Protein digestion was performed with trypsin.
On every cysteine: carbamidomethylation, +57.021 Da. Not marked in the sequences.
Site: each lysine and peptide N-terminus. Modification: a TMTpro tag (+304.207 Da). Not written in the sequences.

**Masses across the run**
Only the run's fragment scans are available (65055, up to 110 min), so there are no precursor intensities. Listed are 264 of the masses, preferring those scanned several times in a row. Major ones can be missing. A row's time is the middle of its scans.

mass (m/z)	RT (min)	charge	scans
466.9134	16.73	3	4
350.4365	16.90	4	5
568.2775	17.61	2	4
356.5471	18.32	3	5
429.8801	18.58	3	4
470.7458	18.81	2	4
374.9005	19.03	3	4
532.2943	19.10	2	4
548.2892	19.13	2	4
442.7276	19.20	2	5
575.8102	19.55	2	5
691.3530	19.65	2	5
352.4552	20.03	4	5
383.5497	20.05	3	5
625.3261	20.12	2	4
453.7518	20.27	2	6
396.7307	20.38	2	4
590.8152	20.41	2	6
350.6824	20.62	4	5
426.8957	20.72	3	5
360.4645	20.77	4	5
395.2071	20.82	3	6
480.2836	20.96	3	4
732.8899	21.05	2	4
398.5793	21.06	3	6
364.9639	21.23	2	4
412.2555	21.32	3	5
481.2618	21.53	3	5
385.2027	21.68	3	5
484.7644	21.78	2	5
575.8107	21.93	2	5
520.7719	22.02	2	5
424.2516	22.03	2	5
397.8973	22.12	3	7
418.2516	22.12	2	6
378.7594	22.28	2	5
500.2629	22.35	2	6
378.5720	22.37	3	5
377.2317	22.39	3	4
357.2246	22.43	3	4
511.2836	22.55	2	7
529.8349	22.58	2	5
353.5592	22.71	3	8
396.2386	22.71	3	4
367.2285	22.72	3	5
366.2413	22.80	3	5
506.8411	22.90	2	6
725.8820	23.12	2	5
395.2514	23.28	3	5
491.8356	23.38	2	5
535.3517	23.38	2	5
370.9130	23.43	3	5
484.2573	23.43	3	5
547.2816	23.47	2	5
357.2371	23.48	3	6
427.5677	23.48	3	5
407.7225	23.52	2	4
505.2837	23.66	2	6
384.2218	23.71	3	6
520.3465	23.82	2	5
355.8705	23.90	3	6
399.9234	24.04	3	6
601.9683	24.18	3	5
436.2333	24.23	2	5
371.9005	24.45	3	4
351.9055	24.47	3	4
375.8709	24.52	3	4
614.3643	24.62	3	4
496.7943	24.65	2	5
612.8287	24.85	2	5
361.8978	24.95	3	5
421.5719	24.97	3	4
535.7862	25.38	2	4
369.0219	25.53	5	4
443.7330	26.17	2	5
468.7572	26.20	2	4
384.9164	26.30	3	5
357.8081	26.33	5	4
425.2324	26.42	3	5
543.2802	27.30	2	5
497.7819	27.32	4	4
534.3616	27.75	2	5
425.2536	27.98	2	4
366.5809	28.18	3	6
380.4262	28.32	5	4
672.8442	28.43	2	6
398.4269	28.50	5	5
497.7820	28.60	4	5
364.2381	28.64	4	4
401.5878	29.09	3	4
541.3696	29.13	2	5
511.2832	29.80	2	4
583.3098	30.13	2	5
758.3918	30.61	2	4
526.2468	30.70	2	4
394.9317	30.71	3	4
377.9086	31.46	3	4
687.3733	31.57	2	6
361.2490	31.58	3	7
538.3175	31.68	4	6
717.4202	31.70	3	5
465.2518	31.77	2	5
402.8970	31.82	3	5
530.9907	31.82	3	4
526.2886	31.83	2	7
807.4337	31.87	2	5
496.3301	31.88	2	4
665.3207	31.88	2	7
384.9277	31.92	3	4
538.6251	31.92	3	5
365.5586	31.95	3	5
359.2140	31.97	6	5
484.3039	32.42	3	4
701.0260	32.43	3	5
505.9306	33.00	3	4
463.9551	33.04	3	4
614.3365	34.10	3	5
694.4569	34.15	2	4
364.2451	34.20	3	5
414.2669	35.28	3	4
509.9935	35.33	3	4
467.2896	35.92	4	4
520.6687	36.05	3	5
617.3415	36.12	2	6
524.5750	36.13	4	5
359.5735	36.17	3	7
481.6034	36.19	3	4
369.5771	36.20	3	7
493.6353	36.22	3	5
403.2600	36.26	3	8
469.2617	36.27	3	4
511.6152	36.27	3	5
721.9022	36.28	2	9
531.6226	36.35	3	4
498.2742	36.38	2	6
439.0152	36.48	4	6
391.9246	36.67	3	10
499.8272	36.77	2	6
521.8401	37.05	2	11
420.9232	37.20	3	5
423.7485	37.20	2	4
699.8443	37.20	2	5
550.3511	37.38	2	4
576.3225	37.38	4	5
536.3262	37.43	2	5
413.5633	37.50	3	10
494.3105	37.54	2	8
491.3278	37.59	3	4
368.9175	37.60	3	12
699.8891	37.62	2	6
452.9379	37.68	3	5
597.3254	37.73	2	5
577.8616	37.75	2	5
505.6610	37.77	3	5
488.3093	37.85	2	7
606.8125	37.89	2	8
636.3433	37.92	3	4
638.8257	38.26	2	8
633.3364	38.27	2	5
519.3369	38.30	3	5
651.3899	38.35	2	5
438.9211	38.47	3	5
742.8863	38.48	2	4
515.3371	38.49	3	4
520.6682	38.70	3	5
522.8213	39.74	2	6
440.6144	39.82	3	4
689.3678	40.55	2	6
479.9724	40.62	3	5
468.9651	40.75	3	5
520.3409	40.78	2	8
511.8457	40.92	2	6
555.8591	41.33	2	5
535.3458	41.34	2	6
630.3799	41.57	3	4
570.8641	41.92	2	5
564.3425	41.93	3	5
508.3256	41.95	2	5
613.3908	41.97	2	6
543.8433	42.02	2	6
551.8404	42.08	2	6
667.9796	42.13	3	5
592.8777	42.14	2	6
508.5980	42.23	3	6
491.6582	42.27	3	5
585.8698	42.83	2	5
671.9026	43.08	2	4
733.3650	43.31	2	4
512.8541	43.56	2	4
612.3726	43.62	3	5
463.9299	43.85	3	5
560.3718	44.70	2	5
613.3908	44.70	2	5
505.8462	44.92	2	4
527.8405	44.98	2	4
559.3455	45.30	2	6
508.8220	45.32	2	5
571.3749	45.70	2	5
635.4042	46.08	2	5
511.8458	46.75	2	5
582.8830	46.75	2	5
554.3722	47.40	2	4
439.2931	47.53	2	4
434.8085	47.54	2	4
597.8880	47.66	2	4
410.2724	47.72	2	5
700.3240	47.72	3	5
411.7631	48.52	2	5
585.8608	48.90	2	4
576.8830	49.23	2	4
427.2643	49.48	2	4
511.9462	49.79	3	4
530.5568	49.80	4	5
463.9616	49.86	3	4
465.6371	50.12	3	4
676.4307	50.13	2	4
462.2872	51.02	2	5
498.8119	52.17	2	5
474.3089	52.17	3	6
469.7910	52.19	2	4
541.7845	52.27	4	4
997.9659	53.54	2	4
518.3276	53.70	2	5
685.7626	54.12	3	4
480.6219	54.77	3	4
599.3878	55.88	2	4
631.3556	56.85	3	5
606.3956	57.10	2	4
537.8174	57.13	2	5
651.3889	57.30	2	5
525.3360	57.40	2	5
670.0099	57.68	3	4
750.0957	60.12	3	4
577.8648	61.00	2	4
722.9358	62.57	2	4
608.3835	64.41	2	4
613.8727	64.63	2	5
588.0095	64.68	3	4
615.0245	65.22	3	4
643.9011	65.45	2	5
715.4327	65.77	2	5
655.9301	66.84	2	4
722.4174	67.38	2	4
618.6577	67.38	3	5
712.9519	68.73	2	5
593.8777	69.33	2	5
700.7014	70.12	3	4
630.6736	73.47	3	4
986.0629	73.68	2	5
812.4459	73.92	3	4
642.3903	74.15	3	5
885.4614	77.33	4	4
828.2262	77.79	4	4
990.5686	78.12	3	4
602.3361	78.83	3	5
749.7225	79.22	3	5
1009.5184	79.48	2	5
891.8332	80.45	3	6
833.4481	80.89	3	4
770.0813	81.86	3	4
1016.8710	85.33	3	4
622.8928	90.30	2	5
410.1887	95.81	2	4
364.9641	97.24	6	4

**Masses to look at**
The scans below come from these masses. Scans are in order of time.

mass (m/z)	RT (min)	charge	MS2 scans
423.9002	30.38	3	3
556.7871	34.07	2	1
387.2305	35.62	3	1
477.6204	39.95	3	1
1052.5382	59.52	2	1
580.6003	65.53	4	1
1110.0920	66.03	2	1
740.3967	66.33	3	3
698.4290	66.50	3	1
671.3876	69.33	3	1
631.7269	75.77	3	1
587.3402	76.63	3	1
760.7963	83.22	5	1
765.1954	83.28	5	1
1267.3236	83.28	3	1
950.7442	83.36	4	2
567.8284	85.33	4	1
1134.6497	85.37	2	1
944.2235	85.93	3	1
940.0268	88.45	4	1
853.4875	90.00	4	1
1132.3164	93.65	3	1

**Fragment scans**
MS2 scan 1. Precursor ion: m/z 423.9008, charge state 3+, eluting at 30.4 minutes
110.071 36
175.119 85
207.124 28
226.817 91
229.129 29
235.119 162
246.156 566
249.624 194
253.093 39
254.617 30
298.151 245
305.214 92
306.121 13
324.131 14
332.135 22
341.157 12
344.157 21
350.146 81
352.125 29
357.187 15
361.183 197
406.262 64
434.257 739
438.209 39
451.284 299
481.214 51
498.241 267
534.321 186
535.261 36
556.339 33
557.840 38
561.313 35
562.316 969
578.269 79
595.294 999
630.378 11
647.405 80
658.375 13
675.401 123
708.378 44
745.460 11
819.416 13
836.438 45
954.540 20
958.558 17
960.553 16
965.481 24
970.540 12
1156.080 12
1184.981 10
Fragment assignments: 175.12 -> y1; 246.16 -> y2; 361.18 -> y3; 498.24 -> y4; 249.62 -> y4(2+); 595.29 -> y5; 298.15 -> y5(2+); 708.38 -> y6; 836.44 -> y7; 434.26 -> b1; 562.32 -> b2; 675.40 -> b3; 229.13 -> y2-NH3; 344.16 -> y3-NH3; 481.21 -> y4-NH3; 578.27 -> y5-NH3; 819.42 -> y7-NH3; 658.38 -> b3-NH3; 406.26 -> a1; 534.32 -> a2; 647.41 -> a3; 207.12 -> int. PH-CO; 235.12 -> int. PH; 253.09 -> int. HD; 324.13 -> int. HDA; 350.15 -> int. PHD; 110.07 -> imm. H; 305.21 -> cleaved tag
Ranked matches:
- EQIPHDAR - confident

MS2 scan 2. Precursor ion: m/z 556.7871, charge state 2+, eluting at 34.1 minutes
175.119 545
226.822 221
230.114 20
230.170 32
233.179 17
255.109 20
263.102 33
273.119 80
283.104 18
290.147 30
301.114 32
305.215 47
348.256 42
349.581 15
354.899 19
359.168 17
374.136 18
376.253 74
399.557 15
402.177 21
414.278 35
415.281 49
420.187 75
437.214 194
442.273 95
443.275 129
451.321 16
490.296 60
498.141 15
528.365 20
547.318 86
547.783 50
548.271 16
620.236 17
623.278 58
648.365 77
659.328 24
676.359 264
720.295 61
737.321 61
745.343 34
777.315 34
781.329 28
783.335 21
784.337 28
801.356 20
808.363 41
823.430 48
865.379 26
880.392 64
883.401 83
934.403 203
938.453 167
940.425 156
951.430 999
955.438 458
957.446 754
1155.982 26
Fragment assignments: 175.12 -> y1; 290.15 -> y2; 437.21 -> y3; 623.28 -> y5; 737.32 -> y6; 376.25 -> b1; 490.30 -> b2; 547.32 -> b3; 676.36 -> b4; 823.43 -> b5; 938.45 -> b6; 273.12 -> y2-NH3; 420.19 -> y3-NH3; 720.30 -> y6-NH3; 659.33 -> b4-NH3; 348.26 -> a1; 648.37 -> a4; 547.78 -> p-H2O(2+); 548.27 -> p-NH3(2+); 283.10 -> int. NGE-H2O; 301.11 -> int. NGE; 305.22 -> cleaved tag
Ranked matches:
- ANGEFDR - confident

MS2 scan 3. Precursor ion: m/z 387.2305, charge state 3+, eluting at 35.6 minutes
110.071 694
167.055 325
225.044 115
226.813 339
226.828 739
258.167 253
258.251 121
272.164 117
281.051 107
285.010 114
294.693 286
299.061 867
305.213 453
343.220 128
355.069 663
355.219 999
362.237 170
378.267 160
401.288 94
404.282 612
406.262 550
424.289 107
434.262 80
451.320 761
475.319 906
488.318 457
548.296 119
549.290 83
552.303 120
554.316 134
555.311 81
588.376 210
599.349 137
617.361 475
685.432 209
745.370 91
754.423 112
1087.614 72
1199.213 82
Fragment assignments: 401.29 -> y3; 488.32 -> y4; 617.36 -> y5; 754.42 -> y6; 406.26 -> b1; 272.16 -> b2(2+); 599.35 -> y5-H2O; 378.27 -> a1; 110.07 -> imm. H; 305.21 -> cleaved tag
Ranked matches:
- THESILR - fairly confident

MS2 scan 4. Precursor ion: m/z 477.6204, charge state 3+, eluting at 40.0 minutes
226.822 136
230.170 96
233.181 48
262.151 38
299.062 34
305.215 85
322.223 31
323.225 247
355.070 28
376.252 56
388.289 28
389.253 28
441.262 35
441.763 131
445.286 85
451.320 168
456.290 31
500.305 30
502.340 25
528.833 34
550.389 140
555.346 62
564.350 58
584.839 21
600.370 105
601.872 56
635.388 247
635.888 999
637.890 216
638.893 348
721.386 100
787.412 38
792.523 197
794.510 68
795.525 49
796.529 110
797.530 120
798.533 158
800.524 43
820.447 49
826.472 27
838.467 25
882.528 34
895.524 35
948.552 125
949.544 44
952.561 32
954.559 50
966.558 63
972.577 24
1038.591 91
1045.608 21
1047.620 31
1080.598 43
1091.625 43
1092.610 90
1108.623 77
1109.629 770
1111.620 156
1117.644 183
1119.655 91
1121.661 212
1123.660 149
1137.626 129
Fragment assignments: no assignments
Ranked matches: none found

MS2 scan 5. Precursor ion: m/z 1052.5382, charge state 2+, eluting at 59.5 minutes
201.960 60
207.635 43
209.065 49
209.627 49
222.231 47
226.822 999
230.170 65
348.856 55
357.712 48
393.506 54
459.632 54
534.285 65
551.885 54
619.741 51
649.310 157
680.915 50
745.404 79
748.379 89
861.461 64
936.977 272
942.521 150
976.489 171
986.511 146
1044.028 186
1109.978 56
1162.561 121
Fragment assignments: 942.52 -> y5; 534.29 -> b3; 649.31 -> b4; 748.38 -> b5; 861.46 -> b6; 976.49 -> b7; 1162.56 -> b9; 936.98 -> b12(2+); 986.51 -> b13(2+); 1044.03 -> p-NH3(2+)
Ranked matches:
- GGDDVIDADYKDVN - confident

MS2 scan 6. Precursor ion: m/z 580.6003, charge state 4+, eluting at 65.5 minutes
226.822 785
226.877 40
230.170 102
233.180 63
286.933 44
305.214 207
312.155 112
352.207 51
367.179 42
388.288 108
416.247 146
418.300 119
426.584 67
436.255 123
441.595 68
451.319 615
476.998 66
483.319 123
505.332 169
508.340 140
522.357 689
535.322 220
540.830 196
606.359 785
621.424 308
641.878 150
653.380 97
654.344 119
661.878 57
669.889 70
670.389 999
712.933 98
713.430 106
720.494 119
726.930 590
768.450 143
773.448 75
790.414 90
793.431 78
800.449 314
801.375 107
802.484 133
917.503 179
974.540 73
Fragment assignments: 451.32 -> y1; 522.36 -> y2; 621.42 -> y3; 720.49 -> y4; 418.30 -> b1; 483.32 -> b3(2+); 540.83 -> b4(2+); 641.88 -> b6(2+); 670.39 -> b7(2+); 726.93 -> b8(2+); 800.45 -> b9(2+); 661.88 -> b7-NH3(2+); 505.33 -> a2; 305.21 -> cleaved tag
Ranked matches:
- LDKDTTGLM[Oxidation]VVAK - confident

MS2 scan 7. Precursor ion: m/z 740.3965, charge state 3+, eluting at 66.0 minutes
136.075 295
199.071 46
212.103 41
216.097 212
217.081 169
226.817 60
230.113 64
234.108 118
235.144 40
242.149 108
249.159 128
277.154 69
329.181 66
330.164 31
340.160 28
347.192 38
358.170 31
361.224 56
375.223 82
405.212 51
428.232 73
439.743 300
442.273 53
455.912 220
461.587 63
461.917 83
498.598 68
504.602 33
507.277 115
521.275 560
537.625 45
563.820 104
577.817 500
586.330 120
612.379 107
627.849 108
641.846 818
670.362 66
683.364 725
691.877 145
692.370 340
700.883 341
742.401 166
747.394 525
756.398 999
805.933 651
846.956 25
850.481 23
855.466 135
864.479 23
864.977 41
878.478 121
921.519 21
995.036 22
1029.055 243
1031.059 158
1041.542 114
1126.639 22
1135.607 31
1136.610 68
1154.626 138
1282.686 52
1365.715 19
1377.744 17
Fragment assignments: 234.11 -> y2; 347.19 -> y3; 442.27 -> b1; 612.38 -> b3; 375.22 -> b4(2+); 878.48 -> b5; 439.74 -> b5(2+); 1041.54 -> b6; 521.28 -> b6(2+); 1154.63 -> b7; 577.82 -> b7(2+); 1282.69 -> b8; 641.85 -> b8(2+); 692.37 -> b9(2+); 756.40 -> b10(2+); 805.93 -> b11(2+); 855.47 -> b12(2+); 216.10 -> y2-H2O; 217.08 -> y2-NH3; 329.18 -> y3-H2O; 330.16 -> y3-NH3; 1136.61 -> b7-H2O; 1365.72 -> b9-H2O; 683.36 -> b9-H2O(2+); 747.39 -> b10-H2O(2+); 846.96 -> b12-NH3(2+); 850.48 -> a5; 212.10 -> int. QT-H2O; 230.11 -> int. QT; 242.15 -> int. LQ; 249.16 -> int. YL-CO; 277.15 -> int. YL; 340.16 -> int. QTQ-H2O; 358.17 -> int. QTQ; 405.21 -> int. YLQ; 136.08 -> imm. Y
Ranked matches:
- HGLHEYLQTQVVYLQS - confident

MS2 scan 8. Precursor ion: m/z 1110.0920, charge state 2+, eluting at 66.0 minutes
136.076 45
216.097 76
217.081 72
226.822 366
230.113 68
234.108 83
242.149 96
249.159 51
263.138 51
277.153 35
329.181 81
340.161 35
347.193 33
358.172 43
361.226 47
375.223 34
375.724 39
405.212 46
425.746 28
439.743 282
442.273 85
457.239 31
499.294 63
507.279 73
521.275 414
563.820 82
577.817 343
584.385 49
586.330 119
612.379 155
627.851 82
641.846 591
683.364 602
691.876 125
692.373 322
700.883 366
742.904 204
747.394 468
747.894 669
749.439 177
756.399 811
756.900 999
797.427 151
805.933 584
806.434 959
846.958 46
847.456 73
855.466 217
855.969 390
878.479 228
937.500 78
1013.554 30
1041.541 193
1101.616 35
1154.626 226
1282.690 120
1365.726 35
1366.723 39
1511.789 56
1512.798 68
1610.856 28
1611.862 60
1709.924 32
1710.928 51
The same neutral mass as scan 7, in a different charge state and at about the same time. Shared peaks include scan 7's b8, b8(2+), b9(2+), b10(2+), b11(2+), b12(2+), y2 and y3.
Fragment assignments: 234.11 -> y2; 347.19 -> y3; 937.50 -> y8; 442.27 -> b1; 499.29 -> b2; 612.38 -> b3; 749.44 -> b4; 878.48 -> b5; 1041.54 -> b6; 1154.63 -> b7; 1282.69 -> b8; 641.85 -> b8(2+); 692.37 -> b9(2+); 1511.79 -> b10; 756.40 -> b10(2+); 1610.86 -> b11; 805.93 -> b11(2+); 1709.92 -> b12; 855.47 -> b12(2+); 216.10 -> y2-H2O; 217.08 -> y2-NH3; 329.18 -> y3-H2O; 1365.73 -> b9-H2O; 683.36 -> b9-H2O(2+); 747.39 -> b10-H2O(2+); 797.43 -> b11-NH3(2+); 846.96 -> b12-NH3(2+); 584.39 -> a3; 1013.55 -> a6; 230.11 -> int. QT; 242.15 -> int. LQ; 249.16 -> int. YL-CO; 263.14 -> int. VY; 277.15 -> int. YL; 340.16 -> int. QTQ-H2O; 358.17 -> int. QTQ; 405.21 -> int. YLQ; 457.24 -> int. QTQV; 136.08 -> imm. Y; 747.89 -> b10-H2O(2+) 13C; 756.90 -> b10(2+) 13C; 806.43 -> b11(2+) 13C; 847.46 -> b12-NH3(2+) 13C; 855.97 -> b12(2+) 13C; 1366.72 -> b9-H2O 13C; 1512.80 -> b10 13C; 1710.93 -> b12 13C
Ranked matches:
- HGLHEYLQTQVVYLQS - confident

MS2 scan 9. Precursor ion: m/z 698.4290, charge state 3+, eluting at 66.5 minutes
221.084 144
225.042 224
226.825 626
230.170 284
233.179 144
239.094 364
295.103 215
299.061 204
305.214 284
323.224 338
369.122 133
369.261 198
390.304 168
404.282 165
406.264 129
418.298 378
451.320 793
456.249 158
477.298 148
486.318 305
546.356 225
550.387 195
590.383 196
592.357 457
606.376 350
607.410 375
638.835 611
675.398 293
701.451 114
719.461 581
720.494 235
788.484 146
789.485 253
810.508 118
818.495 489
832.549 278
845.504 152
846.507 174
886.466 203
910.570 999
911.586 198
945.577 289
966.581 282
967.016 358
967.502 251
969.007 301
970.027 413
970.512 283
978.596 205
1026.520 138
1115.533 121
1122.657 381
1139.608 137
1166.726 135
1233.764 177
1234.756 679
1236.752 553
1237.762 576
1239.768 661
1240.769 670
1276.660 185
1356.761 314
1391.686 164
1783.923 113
Fragment assignments: 910.57 -> y8; 1122.66 -> y10; 1356.76 -> y12; 369.26 -> b1(2+); 486.32 -> b3(2+); 592.36 -> b5(2+); 810.51 -> b9(2+); 305.21 -> cleaved tag
Ranked matches:
- KPHPDPLLLVAER - fairly confident

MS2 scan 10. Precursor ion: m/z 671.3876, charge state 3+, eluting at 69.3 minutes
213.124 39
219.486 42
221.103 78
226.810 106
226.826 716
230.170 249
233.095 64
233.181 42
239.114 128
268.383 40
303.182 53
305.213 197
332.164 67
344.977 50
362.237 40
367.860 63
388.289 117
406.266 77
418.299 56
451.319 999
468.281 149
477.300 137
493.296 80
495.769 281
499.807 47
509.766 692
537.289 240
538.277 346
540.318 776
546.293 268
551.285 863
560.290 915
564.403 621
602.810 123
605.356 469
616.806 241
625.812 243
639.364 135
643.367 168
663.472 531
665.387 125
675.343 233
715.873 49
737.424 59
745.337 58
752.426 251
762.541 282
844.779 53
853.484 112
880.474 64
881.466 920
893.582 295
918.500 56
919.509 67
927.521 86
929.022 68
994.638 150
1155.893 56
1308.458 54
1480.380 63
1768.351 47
Fragment assignments: 451.32 -> y1; 564.40 -> y2; 663.47 -> y3; 762.54 -> y4; 893.58 -> y5; 994.64 -> y6; 406.27 -> b1; 477.30 -> b2; 605.36 -> b3; 752.43 -> b4; 881.47 -> b5; 509.77 -> b6(2+); 560.29 -> b7(2+); 625.81 -> b8(2+); 675.34 -> b9(2+); 551.29 -> b7-H2O(2+); 616.81 -> b8-H2O(2+); 715.87 -> b10-H2O(2+); 665.39 -> p-H2O(3+); 221.10 -> int. HT-H2O; 233.10 -> int. TM; 239.11 -> int. HT; 332.16 -> int. TMV; 305.21 -> cleaved tag
Ranked matches:
- TAQFEHTMVVLK - confident

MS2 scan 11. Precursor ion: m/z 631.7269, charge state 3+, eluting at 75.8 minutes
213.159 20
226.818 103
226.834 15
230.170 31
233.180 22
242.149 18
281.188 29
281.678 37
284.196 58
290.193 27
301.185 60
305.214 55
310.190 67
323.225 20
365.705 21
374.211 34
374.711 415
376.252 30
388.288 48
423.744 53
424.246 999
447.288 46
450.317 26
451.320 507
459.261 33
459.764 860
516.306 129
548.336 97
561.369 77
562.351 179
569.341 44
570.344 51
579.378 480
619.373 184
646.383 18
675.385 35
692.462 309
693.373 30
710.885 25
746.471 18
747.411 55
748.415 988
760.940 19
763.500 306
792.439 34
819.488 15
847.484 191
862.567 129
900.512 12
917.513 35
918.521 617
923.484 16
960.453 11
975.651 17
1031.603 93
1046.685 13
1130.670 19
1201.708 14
Fragment assignments: 451.32 -> y1; 579.38 -> y2; 290.19 -> y2(2+); 692.46 -> y3; 763.50 -> y4; 862.57 -> y5; 975.65 -> y6; 1046.69 -> y7; 376.25 -> b1; 447.29 -> b2; 548.34 -> b3; 619.37 -> b4; 748.42 -> b5; 847.48 -> b6; 918.52 -> b7; 1031.60 -> b8; 1130.67 -> b9; 1201.71 -> b10; 561.37 -> y2-H2O; 562.35 -> y2-NH3; 281.68 -> y2-NH3(2+); 746.47 -> y4-NH3; 900.51 -> b7-H2O; 819.49 -> a6; 213.16 -> int. IV; 242.15 -> int. IQ; 284.20 -> int. VAI; 305.21 -> cleaved tag
Ranked matches:
- AATAEVAIVAIQK - confident

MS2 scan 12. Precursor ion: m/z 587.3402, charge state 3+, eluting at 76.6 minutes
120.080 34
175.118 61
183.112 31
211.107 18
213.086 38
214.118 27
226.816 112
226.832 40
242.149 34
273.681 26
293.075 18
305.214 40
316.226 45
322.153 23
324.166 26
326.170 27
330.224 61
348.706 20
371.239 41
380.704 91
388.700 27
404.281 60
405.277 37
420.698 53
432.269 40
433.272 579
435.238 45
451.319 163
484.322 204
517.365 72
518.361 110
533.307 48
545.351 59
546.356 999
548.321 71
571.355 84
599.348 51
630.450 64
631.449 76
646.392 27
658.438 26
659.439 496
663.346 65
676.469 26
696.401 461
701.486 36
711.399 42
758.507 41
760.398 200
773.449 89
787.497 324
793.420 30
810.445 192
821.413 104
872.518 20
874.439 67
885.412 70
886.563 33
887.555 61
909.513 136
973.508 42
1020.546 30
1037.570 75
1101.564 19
Fragment assignments: 175.12 -> y1; 322.15 -> y2; 435.24 -> y3; 548.32 -> y4; 663.35 -> y5; 760.40 -> y6; 380.70 -> y6(2+); 874.44 -> y7; 973.51 -> y8; 1101.56 -> y9; 433.27 -> b1; 546.36 -> b2; 659.44 -> b3; 787.50 -> b4; 886.56 -> b5; 371.24 -> y3-CH4SO; 484.32 -> y4-CH4SO; 599.35 -> y5-CH4SO; 696.40 -> y6-CH4SO; 348.71 -> y6-CH4SO(2+); 810.45 -> y7-CH4SO; 909.51 -> y8-CH4SO; 1037.57 -> y9-CH4SO; 405.28 -> a1; 518.36 -> a2; 631.45 -> a3; 213.09 -> int. PD; 214.12 -> int. VN; 242.15 -> int. IQ; 326.17 -> int. PDI; 305.21 -> cleaved tag
Ranked matches:
- QLIQVNPDILM[Oxidation]R - confident

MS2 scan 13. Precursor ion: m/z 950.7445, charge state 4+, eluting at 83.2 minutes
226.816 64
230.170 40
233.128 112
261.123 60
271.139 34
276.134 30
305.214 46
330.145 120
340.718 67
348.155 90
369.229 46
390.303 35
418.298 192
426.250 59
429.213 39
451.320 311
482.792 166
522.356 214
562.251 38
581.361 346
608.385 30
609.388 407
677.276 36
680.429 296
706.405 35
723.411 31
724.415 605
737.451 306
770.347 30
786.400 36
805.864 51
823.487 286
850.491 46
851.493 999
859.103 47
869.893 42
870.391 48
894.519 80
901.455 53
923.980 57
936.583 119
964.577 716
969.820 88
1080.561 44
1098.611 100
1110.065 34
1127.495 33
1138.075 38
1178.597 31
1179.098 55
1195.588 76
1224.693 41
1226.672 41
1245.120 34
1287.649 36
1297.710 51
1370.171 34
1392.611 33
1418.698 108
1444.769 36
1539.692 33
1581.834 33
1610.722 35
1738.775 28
Fragment assignments: 451.32 -> y1; 522.36 -> y2; 609.39 -> y3; 724.42 -> y4; 823.49 -> y5; 894.52 -> y6; 1098.61 -> y8; 1226.67 -> y9; 1297.71 -> y10; 1444.77 -> y11; 1581.83 -> y12; 923.98 -> y14(2+); 1080.56 -> y17(2+); 1138.08 -> y18(2+); 1195.59 -> y19(2+); 1245.12 -> y20(2+); 1370.17 -> y22(2+); 1418.70 -> y23(2+); 418.30 -> b1; 581.36 -> b2; 680.43 -> b3; 737.45 -> b4; 851.49 -> b5; 964.58 -> b6; 1224.69 -> b8; 1110.07 -> b17(2+); 1178.60 -> b18(2+); 1287.65 -> b20(2+); 901.46 -> b21(3+); 706.41 -> y4-H2O; 390.30 -> a1; 936.58 -> a6; 233.13 -> int. PY-CO; 261.12 -> int. PY; 271.14 -> int. VGN; 276.13 -> int. QF; 330.15 -> int. PYS-H2O; 348.16 -> int. PYS; 562.25 -> int. PYSVD; 677.28 -> int. PYSVDD; 305.21 -> cleaved tag; 1179.10 -> b18(2+) 13C
Ranked matches:
- LYVGNLPYSVDDEALHQHFAQFGAVDSAK - confident

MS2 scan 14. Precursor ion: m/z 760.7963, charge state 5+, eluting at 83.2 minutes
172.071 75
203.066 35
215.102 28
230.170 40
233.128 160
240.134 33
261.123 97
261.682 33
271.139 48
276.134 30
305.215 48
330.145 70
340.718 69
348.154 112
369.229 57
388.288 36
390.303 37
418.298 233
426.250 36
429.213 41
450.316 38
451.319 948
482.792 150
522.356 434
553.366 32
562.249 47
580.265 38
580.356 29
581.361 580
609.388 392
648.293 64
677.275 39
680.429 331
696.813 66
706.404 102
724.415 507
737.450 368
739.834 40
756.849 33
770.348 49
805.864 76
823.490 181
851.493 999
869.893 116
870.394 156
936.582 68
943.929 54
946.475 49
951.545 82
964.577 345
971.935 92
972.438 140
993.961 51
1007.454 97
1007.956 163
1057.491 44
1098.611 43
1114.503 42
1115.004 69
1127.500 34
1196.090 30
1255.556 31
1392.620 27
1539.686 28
Same neutral mass as scan 13, at another charge and at about the same time. Shared peaks include that scan's b5, b6, y1, y2, y3, y4, y5 and y8.
Fragment assignments: 451.32 -> y1; 522.36 -> y2; 261.68 -> y2(2+); 609.39 -> y3; 724.42 -> y4; 823.49 -> y5; 951.55 -> y7; 1098.61 -> y8; 418.30 -> b1; 581.36 -> b2; 680.43 -> b3; 737.45 -> b4; 851.49 -> b5; 964.58 -> b6; 706.40 -> y4-H2O; 390.30 -> a1; 553.37 -> a2; 936.58 -> a6; 172.07 -> int. GN; 203.07 -> int. DS; 215.10 -> int. VD; 233.13 -> int. PY-CO; 261.12 -> int. PY; 271.14 -> int. VGN; 276.13 -> int. QF; 330.15 -> int. PYS-H2O; 348.15 -> int. PYS; 562.25 -> int. PYSVD; 677.28 -> int. PYSVDD; 305.22 -> cleaved tag
Ranked matches:
- LYVGNLPYSVDDEALHQHFAQFGAVDSAK - fairly confident

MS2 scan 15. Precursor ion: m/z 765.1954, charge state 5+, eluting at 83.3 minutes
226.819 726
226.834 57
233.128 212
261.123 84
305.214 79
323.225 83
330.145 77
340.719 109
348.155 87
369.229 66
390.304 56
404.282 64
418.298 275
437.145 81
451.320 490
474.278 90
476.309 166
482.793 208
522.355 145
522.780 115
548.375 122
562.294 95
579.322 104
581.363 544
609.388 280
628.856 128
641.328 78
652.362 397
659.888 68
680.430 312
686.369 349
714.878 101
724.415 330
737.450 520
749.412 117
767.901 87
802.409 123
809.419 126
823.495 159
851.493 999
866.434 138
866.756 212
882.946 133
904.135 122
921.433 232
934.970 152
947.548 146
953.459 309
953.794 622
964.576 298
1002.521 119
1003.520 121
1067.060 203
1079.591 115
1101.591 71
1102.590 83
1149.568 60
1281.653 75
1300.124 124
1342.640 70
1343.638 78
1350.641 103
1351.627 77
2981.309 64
Fragment assignments: no assignments
Ranked matches: unassigned

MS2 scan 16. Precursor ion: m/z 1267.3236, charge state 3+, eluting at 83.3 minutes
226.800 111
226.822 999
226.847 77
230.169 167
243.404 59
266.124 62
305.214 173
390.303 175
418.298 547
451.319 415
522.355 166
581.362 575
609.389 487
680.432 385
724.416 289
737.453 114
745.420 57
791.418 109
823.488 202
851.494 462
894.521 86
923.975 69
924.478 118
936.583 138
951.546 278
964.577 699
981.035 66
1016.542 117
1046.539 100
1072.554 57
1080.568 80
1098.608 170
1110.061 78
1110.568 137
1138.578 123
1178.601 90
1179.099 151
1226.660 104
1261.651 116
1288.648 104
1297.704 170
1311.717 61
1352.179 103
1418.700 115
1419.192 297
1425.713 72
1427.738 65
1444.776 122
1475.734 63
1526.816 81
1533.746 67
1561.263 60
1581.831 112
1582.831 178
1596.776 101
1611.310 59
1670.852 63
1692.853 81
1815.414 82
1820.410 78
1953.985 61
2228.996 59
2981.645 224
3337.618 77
Same neutral mass as scan 13, in a different charge state and at about the same time. Shared peaks include scan 13's y8, y9, y10, y11, y12, y14(2+), y17(2+) and y23(2+).
Fragment assignments: 451.32 -> y1; 522.36 -> y2; 609.39 -> y3; 724.42 -> y4; 823.49 -> y5; 894.52 -> y6; 951.55 -> y7; 1098.61 -> y8; 1226.66 -> y9; 1297.70 -> y10; 1444.78 -> y11; 1581.83 -> y12; 791.42 -> y12(2+); 923.98 -> y14(2+); 1080.57 -> y17(2+); 1288.65 -> y21(2+); 1418.70 -> y23(2+); 418.30 -> b1; 581.36 -> b2; 680.43 -> b3; 737.45 -> b4; 851.49 -> b5; 964.58 -> b6; 1311.72 -> b9; 1953.99 -> b15; 1110.06 -> b17(2+); 1178.60 -> b18(2+); 1427.74 -> y11-NH3; 1692.85 -> y13-NH3; 390.30 -> a1; 936.58 -> a6; 1261.65 -> p-NH3(3+); 266.12 -> int. HQ; 305.21 -> cleaved tag; 924.48 -> y14(2+) 13C; 1110.57 -> b17(2+) 13C; 1179.10 -> b18(2+) 13C; 1419.19 -> y23(2+) 13C; 1582.83 -> y12 13C
Ranked matches:
- LYVGNLPYSVDDEALHQHFAQFGAVDSAK - confident

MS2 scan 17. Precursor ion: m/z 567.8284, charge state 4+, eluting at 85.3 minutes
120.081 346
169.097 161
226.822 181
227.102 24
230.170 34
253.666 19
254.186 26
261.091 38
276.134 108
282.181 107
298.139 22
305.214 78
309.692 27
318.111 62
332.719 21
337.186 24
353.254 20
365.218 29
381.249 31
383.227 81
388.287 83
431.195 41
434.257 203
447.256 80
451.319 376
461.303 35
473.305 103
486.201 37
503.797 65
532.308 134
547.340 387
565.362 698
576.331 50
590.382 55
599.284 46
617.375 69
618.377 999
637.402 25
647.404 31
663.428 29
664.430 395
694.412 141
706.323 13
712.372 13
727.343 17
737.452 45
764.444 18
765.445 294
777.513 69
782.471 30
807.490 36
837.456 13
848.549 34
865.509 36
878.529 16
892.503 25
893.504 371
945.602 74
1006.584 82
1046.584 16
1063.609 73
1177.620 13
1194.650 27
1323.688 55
Fragment assignments: 451.32 -> y1; 565.36 -> y2; 664.43 -> y3; 332.72 -> y3(2+); 777.51 -> y4; 848.55 -> y5; 945.60 -> y6; 473.31 -> y6(2+); 434.26 -> b1; 547.34 -> b2; 618.38 -> b3; 765.45 -> b4; 893.50 -> b5; 1006.58 -> b6; 1063.61 -> b7; 1194.65 -> b8; 1323.69 -> b9; 647.40 -> y3-NH3; 1046.58 -> b7-NH3; 1177.62 -> b8-NH3; 590.38 -> a3; 737.45 -> a4; 865.51 -> a5; 169.10 -> int. PA; 227.10 -> int. EP; 261.09 -> int. ME; 276.13 -> int. FQ; 282.18 -> int. PAI; 298.14 -> int. EPA; 318.11 -> int. GME; 381.25 -> int. PAIV; 431.20 -> int. IGME; 120.08 -> imm. F; 305.21 -> cleaved tag
Ranked matches:
- ELAFQIGMEPAIVNK - confident

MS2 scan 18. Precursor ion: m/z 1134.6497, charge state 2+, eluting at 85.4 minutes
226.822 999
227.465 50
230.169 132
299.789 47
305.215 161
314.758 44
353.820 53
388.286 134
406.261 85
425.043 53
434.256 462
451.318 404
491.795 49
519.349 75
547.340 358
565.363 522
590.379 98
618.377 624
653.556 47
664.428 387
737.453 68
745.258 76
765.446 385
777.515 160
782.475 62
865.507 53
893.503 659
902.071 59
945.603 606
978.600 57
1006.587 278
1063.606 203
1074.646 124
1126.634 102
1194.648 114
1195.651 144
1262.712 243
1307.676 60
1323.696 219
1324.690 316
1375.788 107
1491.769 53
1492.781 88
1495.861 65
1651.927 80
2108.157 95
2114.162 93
Same neutral mass as scan 17, at another charge and at about the same time. Shared peaks include scan 17's b7, b8, b9, y1, y2, y3, y4 and y6.
Fragment assignments: 451.32 -> y1; 565.36 -> y2; 664.43 -> y3; 777.52 -> y4; 945.60 -> y6; 1074.65 -> y7; 1262.71 -> y9; 1375.79 -> y10; 434.26 -> b1; 547.34 -> b2; 618.38 -> b3; 765.45 -> b4; 893.50 -> b5; 1006.59 -> b6; 1063.61 -> b7; 1194.65 -> b8; 1323.70 -> b9; 1491.77 -> b11; 406.26 -> a1; 519.35 -> a2; 590.38 -> a3; 737.45 -> a4; 865.51 -> a5; 305.22 -> cleaved tag; 1195.65 -> b8 13C; 1324.69 -> b9 13C; 1492.78 -> b11 13C
Ranked matches:
- ELAFQIGMEPAIVNK - confident

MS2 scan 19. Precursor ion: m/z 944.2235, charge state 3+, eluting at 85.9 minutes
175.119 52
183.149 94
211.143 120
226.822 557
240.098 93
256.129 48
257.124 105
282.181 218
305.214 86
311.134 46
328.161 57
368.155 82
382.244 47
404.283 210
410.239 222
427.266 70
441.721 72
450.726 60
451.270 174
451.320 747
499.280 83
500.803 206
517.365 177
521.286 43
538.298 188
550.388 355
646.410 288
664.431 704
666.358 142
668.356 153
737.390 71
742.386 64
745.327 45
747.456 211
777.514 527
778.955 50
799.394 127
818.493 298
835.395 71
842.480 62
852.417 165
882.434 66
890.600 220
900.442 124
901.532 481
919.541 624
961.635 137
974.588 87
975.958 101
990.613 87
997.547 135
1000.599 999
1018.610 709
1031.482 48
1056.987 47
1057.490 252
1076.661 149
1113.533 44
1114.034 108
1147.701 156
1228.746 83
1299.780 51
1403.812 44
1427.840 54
Fragment assignments: 451.32 -> y1; 550.39 -> y2; 664.43 -> y3; 777.51 -> y4; 890.60 -> y5; 961.64 -> y6; 1076.66 -> y7; 1147.70 -> y8; 1403.81 -> y10; 404.28 -> b1; 517.37 -> b2; 646.41 -> b3; 747.46 -> b4; 818.49 -> b5; 919.54 -> b6; 1018.61 -> b7; 1228.75 -> b9; 1299.78 -> b10; 1427.84 -> b11; 901.53 -> b6-H2O; 1000.60 -> b7-H2O; 990.61 -> a7; 183.15 -> int. PL-CO; 211.14 -> int. PL; 257.12 -> int. QQ; 282.18 -> int. PLA; 328.16 -> int. AQQ; 410.24 -> int. PLAQ; 538.30 -> int. PLAQQ; 666.36 -> int. PLAQQQ; 305.21 -> cleaved tag
Ranked matches:
- VIETATVPLAQQQADALLNVK - confident

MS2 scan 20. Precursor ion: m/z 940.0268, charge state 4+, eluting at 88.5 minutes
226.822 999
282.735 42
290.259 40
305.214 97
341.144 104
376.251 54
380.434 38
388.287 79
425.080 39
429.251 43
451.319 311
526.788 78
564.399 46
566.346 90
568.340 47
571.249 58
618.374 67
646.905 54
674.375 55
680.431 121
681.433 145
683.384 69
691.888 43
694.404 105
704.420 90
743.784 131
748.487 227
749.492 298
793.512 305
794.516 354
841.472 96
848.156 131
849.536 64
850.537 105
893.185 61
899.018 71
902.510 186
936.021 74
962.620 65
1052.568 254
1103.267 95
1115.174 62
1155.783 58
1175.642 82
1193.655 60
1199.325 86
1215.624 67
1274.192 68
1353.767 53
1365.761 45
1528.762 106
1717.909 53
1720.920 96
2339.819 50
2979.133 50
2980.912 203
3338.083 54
Fragment assignments: 451.32 -> y1; 566.35 -> y2; 694.40 -> y3; 841.47 -> y4; 1052.57 -> y6; 526.79 -> y6(2+); 1215.62 -> y7; 1528.76 -> y10; 376.25 -> b1; 618.37 -> b3; 646.91 -> b6(2+); 704.42 -> b7(2+); 899.02 -> b10(2+); 1115.17 -> b11(2+); 743.78 -> b11(3+); 848.16 -> b14(3+); 902.51 -> b15(3+); 305.21 -> cleaved tag
Ranked matches:
- AIEELKDFLEKPSEYPNFQDK - confident
Another precursor seems to contribute: YVILPNEFTVEGGELTPSLK (3+, m/z 938.86): 564.40 -> y2; 680.43 -> b3; 748.49 -> y4; 793.51 -> b4; 849.54 -> y5; 962.62 -> y6

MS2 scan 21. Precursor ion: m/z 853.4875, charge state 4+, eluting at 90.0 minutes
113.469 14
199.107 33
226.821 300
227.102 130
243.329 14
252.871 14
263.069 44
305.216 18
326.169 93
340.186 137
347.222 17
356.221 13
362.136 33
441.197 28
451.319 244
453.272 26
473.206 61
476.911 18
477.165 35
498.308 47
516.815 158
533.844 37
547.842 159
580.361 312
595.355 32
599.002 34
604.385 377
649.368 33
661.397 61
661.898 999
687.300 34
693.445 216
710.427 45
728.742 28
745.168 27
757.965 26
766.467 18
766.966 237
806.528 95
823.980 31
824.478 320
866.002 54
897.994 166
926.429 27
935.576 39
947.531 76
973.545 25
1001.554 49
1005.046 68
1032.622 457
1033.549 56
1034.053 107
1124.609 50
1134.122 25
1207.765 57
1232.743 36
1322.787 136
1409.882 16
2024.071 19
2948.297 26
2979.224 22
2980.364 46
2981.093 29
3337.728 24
Fragment assignments: 451.32 -> y1; 580.36 -> y2; 693.45 -> y3; 347.22 -> y3(2+); 806.53 -> y4; 935.58 -> y5; 1032.62 -> y6; 516.82 -> y6(2+); 1232.74 -> y8; 498.31 -> b4(2+); 547.84 -> b5(2+); 1207.77 -> b6; 604.39 -> b6(2+); 1322.79 -> b7; 661.90 -> b7(2+); 710.43 -> b8(2+); 766.97 -> b9(2+); 824.48 -> b10(2+); 897.99 -> b11(2+); 947.53 -> b12(2+); 1005.05 -> b13(2+); 1033.55 -> b14(2+); 757.97 -> b9-H2O(2+); 1124.61 -> b16-H2O(2+); 199.11 -> int. PE-CO; 227.10 -> int. PE; 263.07 -> int. DM[Oxidation]; 326.17 -> int. IDP; 340.19 -> int. LPE; 362.14 -> int. DM[Oxidation]V; 441.20 -> int. DPLD; 453.27 -> int. LPEL; 473.21 -> int. PLDM[Oxidation]; 477.17 -> int. DM[Oxidation]VD; 687.30 -> int. PLDM[Oxidation]VD; 305.22 -> cleaved tag; 1034.05 -> b14(2+) 13C
Ranked matches:
- SKGNVIDPLDM[Oxidation]VDGISLPELLEK - confident

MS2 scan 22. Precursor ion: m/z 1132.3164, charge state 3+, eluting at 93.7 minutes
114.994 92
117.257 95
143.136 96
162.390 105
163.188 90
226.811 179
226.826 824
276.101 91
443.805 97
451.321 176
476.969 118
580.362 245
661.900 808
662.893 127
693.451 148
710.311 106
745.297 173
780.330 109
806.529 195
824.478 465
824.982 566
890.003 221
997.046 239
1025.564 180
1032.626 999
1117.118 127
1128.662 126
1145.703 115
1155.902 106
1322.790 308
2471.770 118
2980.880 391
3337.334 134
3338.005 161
Against scan 21, this peptide measures about 15.99 Da lighter. The peaks in common include that scan's b7, b7(2+), b10(2+), y1, y2, y3, y4 and y6. Shifted by that mass, divided by the ion's charge: that scan's b11(2+) to 890.00, b13(2+) to 997.05, b14(2+) to 1025.56.
Fragment assignments: 451.32 -> y1; 580.36 -> y2; 693.45 -> y3; 806.53 -> y4; 1032.63 -> y6; 1145.70 -> y7; 1322.79 -> b7; 661.90 -> b7(2+); 824.48 -> b10(2+); 890.00 -> b11(2+); 997.05 -> b13(2+); 1025.56 -> b14(2+); 1117.12 -> b16-NH3(2+); 824.98 -> b10(2+) 13C
Ranked matches:
- SKGNVIDPLDMVDGISLPELLEK - confident

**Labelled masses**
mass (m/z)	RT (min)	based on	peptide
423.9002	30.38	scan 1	EQIPHDAR
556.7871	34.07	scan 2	ANGEFDR
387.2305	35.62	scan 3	THESILR
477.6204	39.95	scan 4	unlabelled
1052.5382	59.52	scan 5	GGDDVIDADYKDVN
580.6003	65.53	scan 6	LDKDTTGLM[Oxidation]VVAK
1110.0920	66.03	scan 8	HGLHEYLQTQVVYLQS
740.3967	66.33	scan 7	HGLHEYLQTQVVYLQS
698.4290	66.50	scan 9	KPHPDPLLLVAER
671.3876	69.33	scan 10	TAQFEHTMVVLK
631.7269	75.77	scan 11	AATAEVAIVAIQK
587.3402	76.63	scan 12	QLIQVNPDILM[Oxidation]R
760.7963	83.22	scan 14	LYVGNLPYSVDDEALHQHFAQFGAVDSAK
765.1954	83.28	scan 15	unlabelled
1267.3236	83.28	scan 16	LYVGNLPYSVDDEALHQHFAQFGAVDSAK
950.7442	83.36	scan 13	LYVGNLPYSVDDEALHQHFAQFGAVDSAK
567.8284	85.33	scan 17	ELAFQIGMEPAIVNK
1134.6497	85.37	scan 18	ELAFQIGMEPAIVNK
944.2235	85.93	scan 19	VIETATVPLAQQQADALLNVK
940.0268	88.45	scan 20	AIEELKDFLEKPSEYPNFQDK
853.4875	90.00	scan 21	SKGNVIDPLDM[Oxidation]VDGISLPELLEK
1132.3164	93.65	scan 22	SKGNVIDPLDMVDGISLPELLEK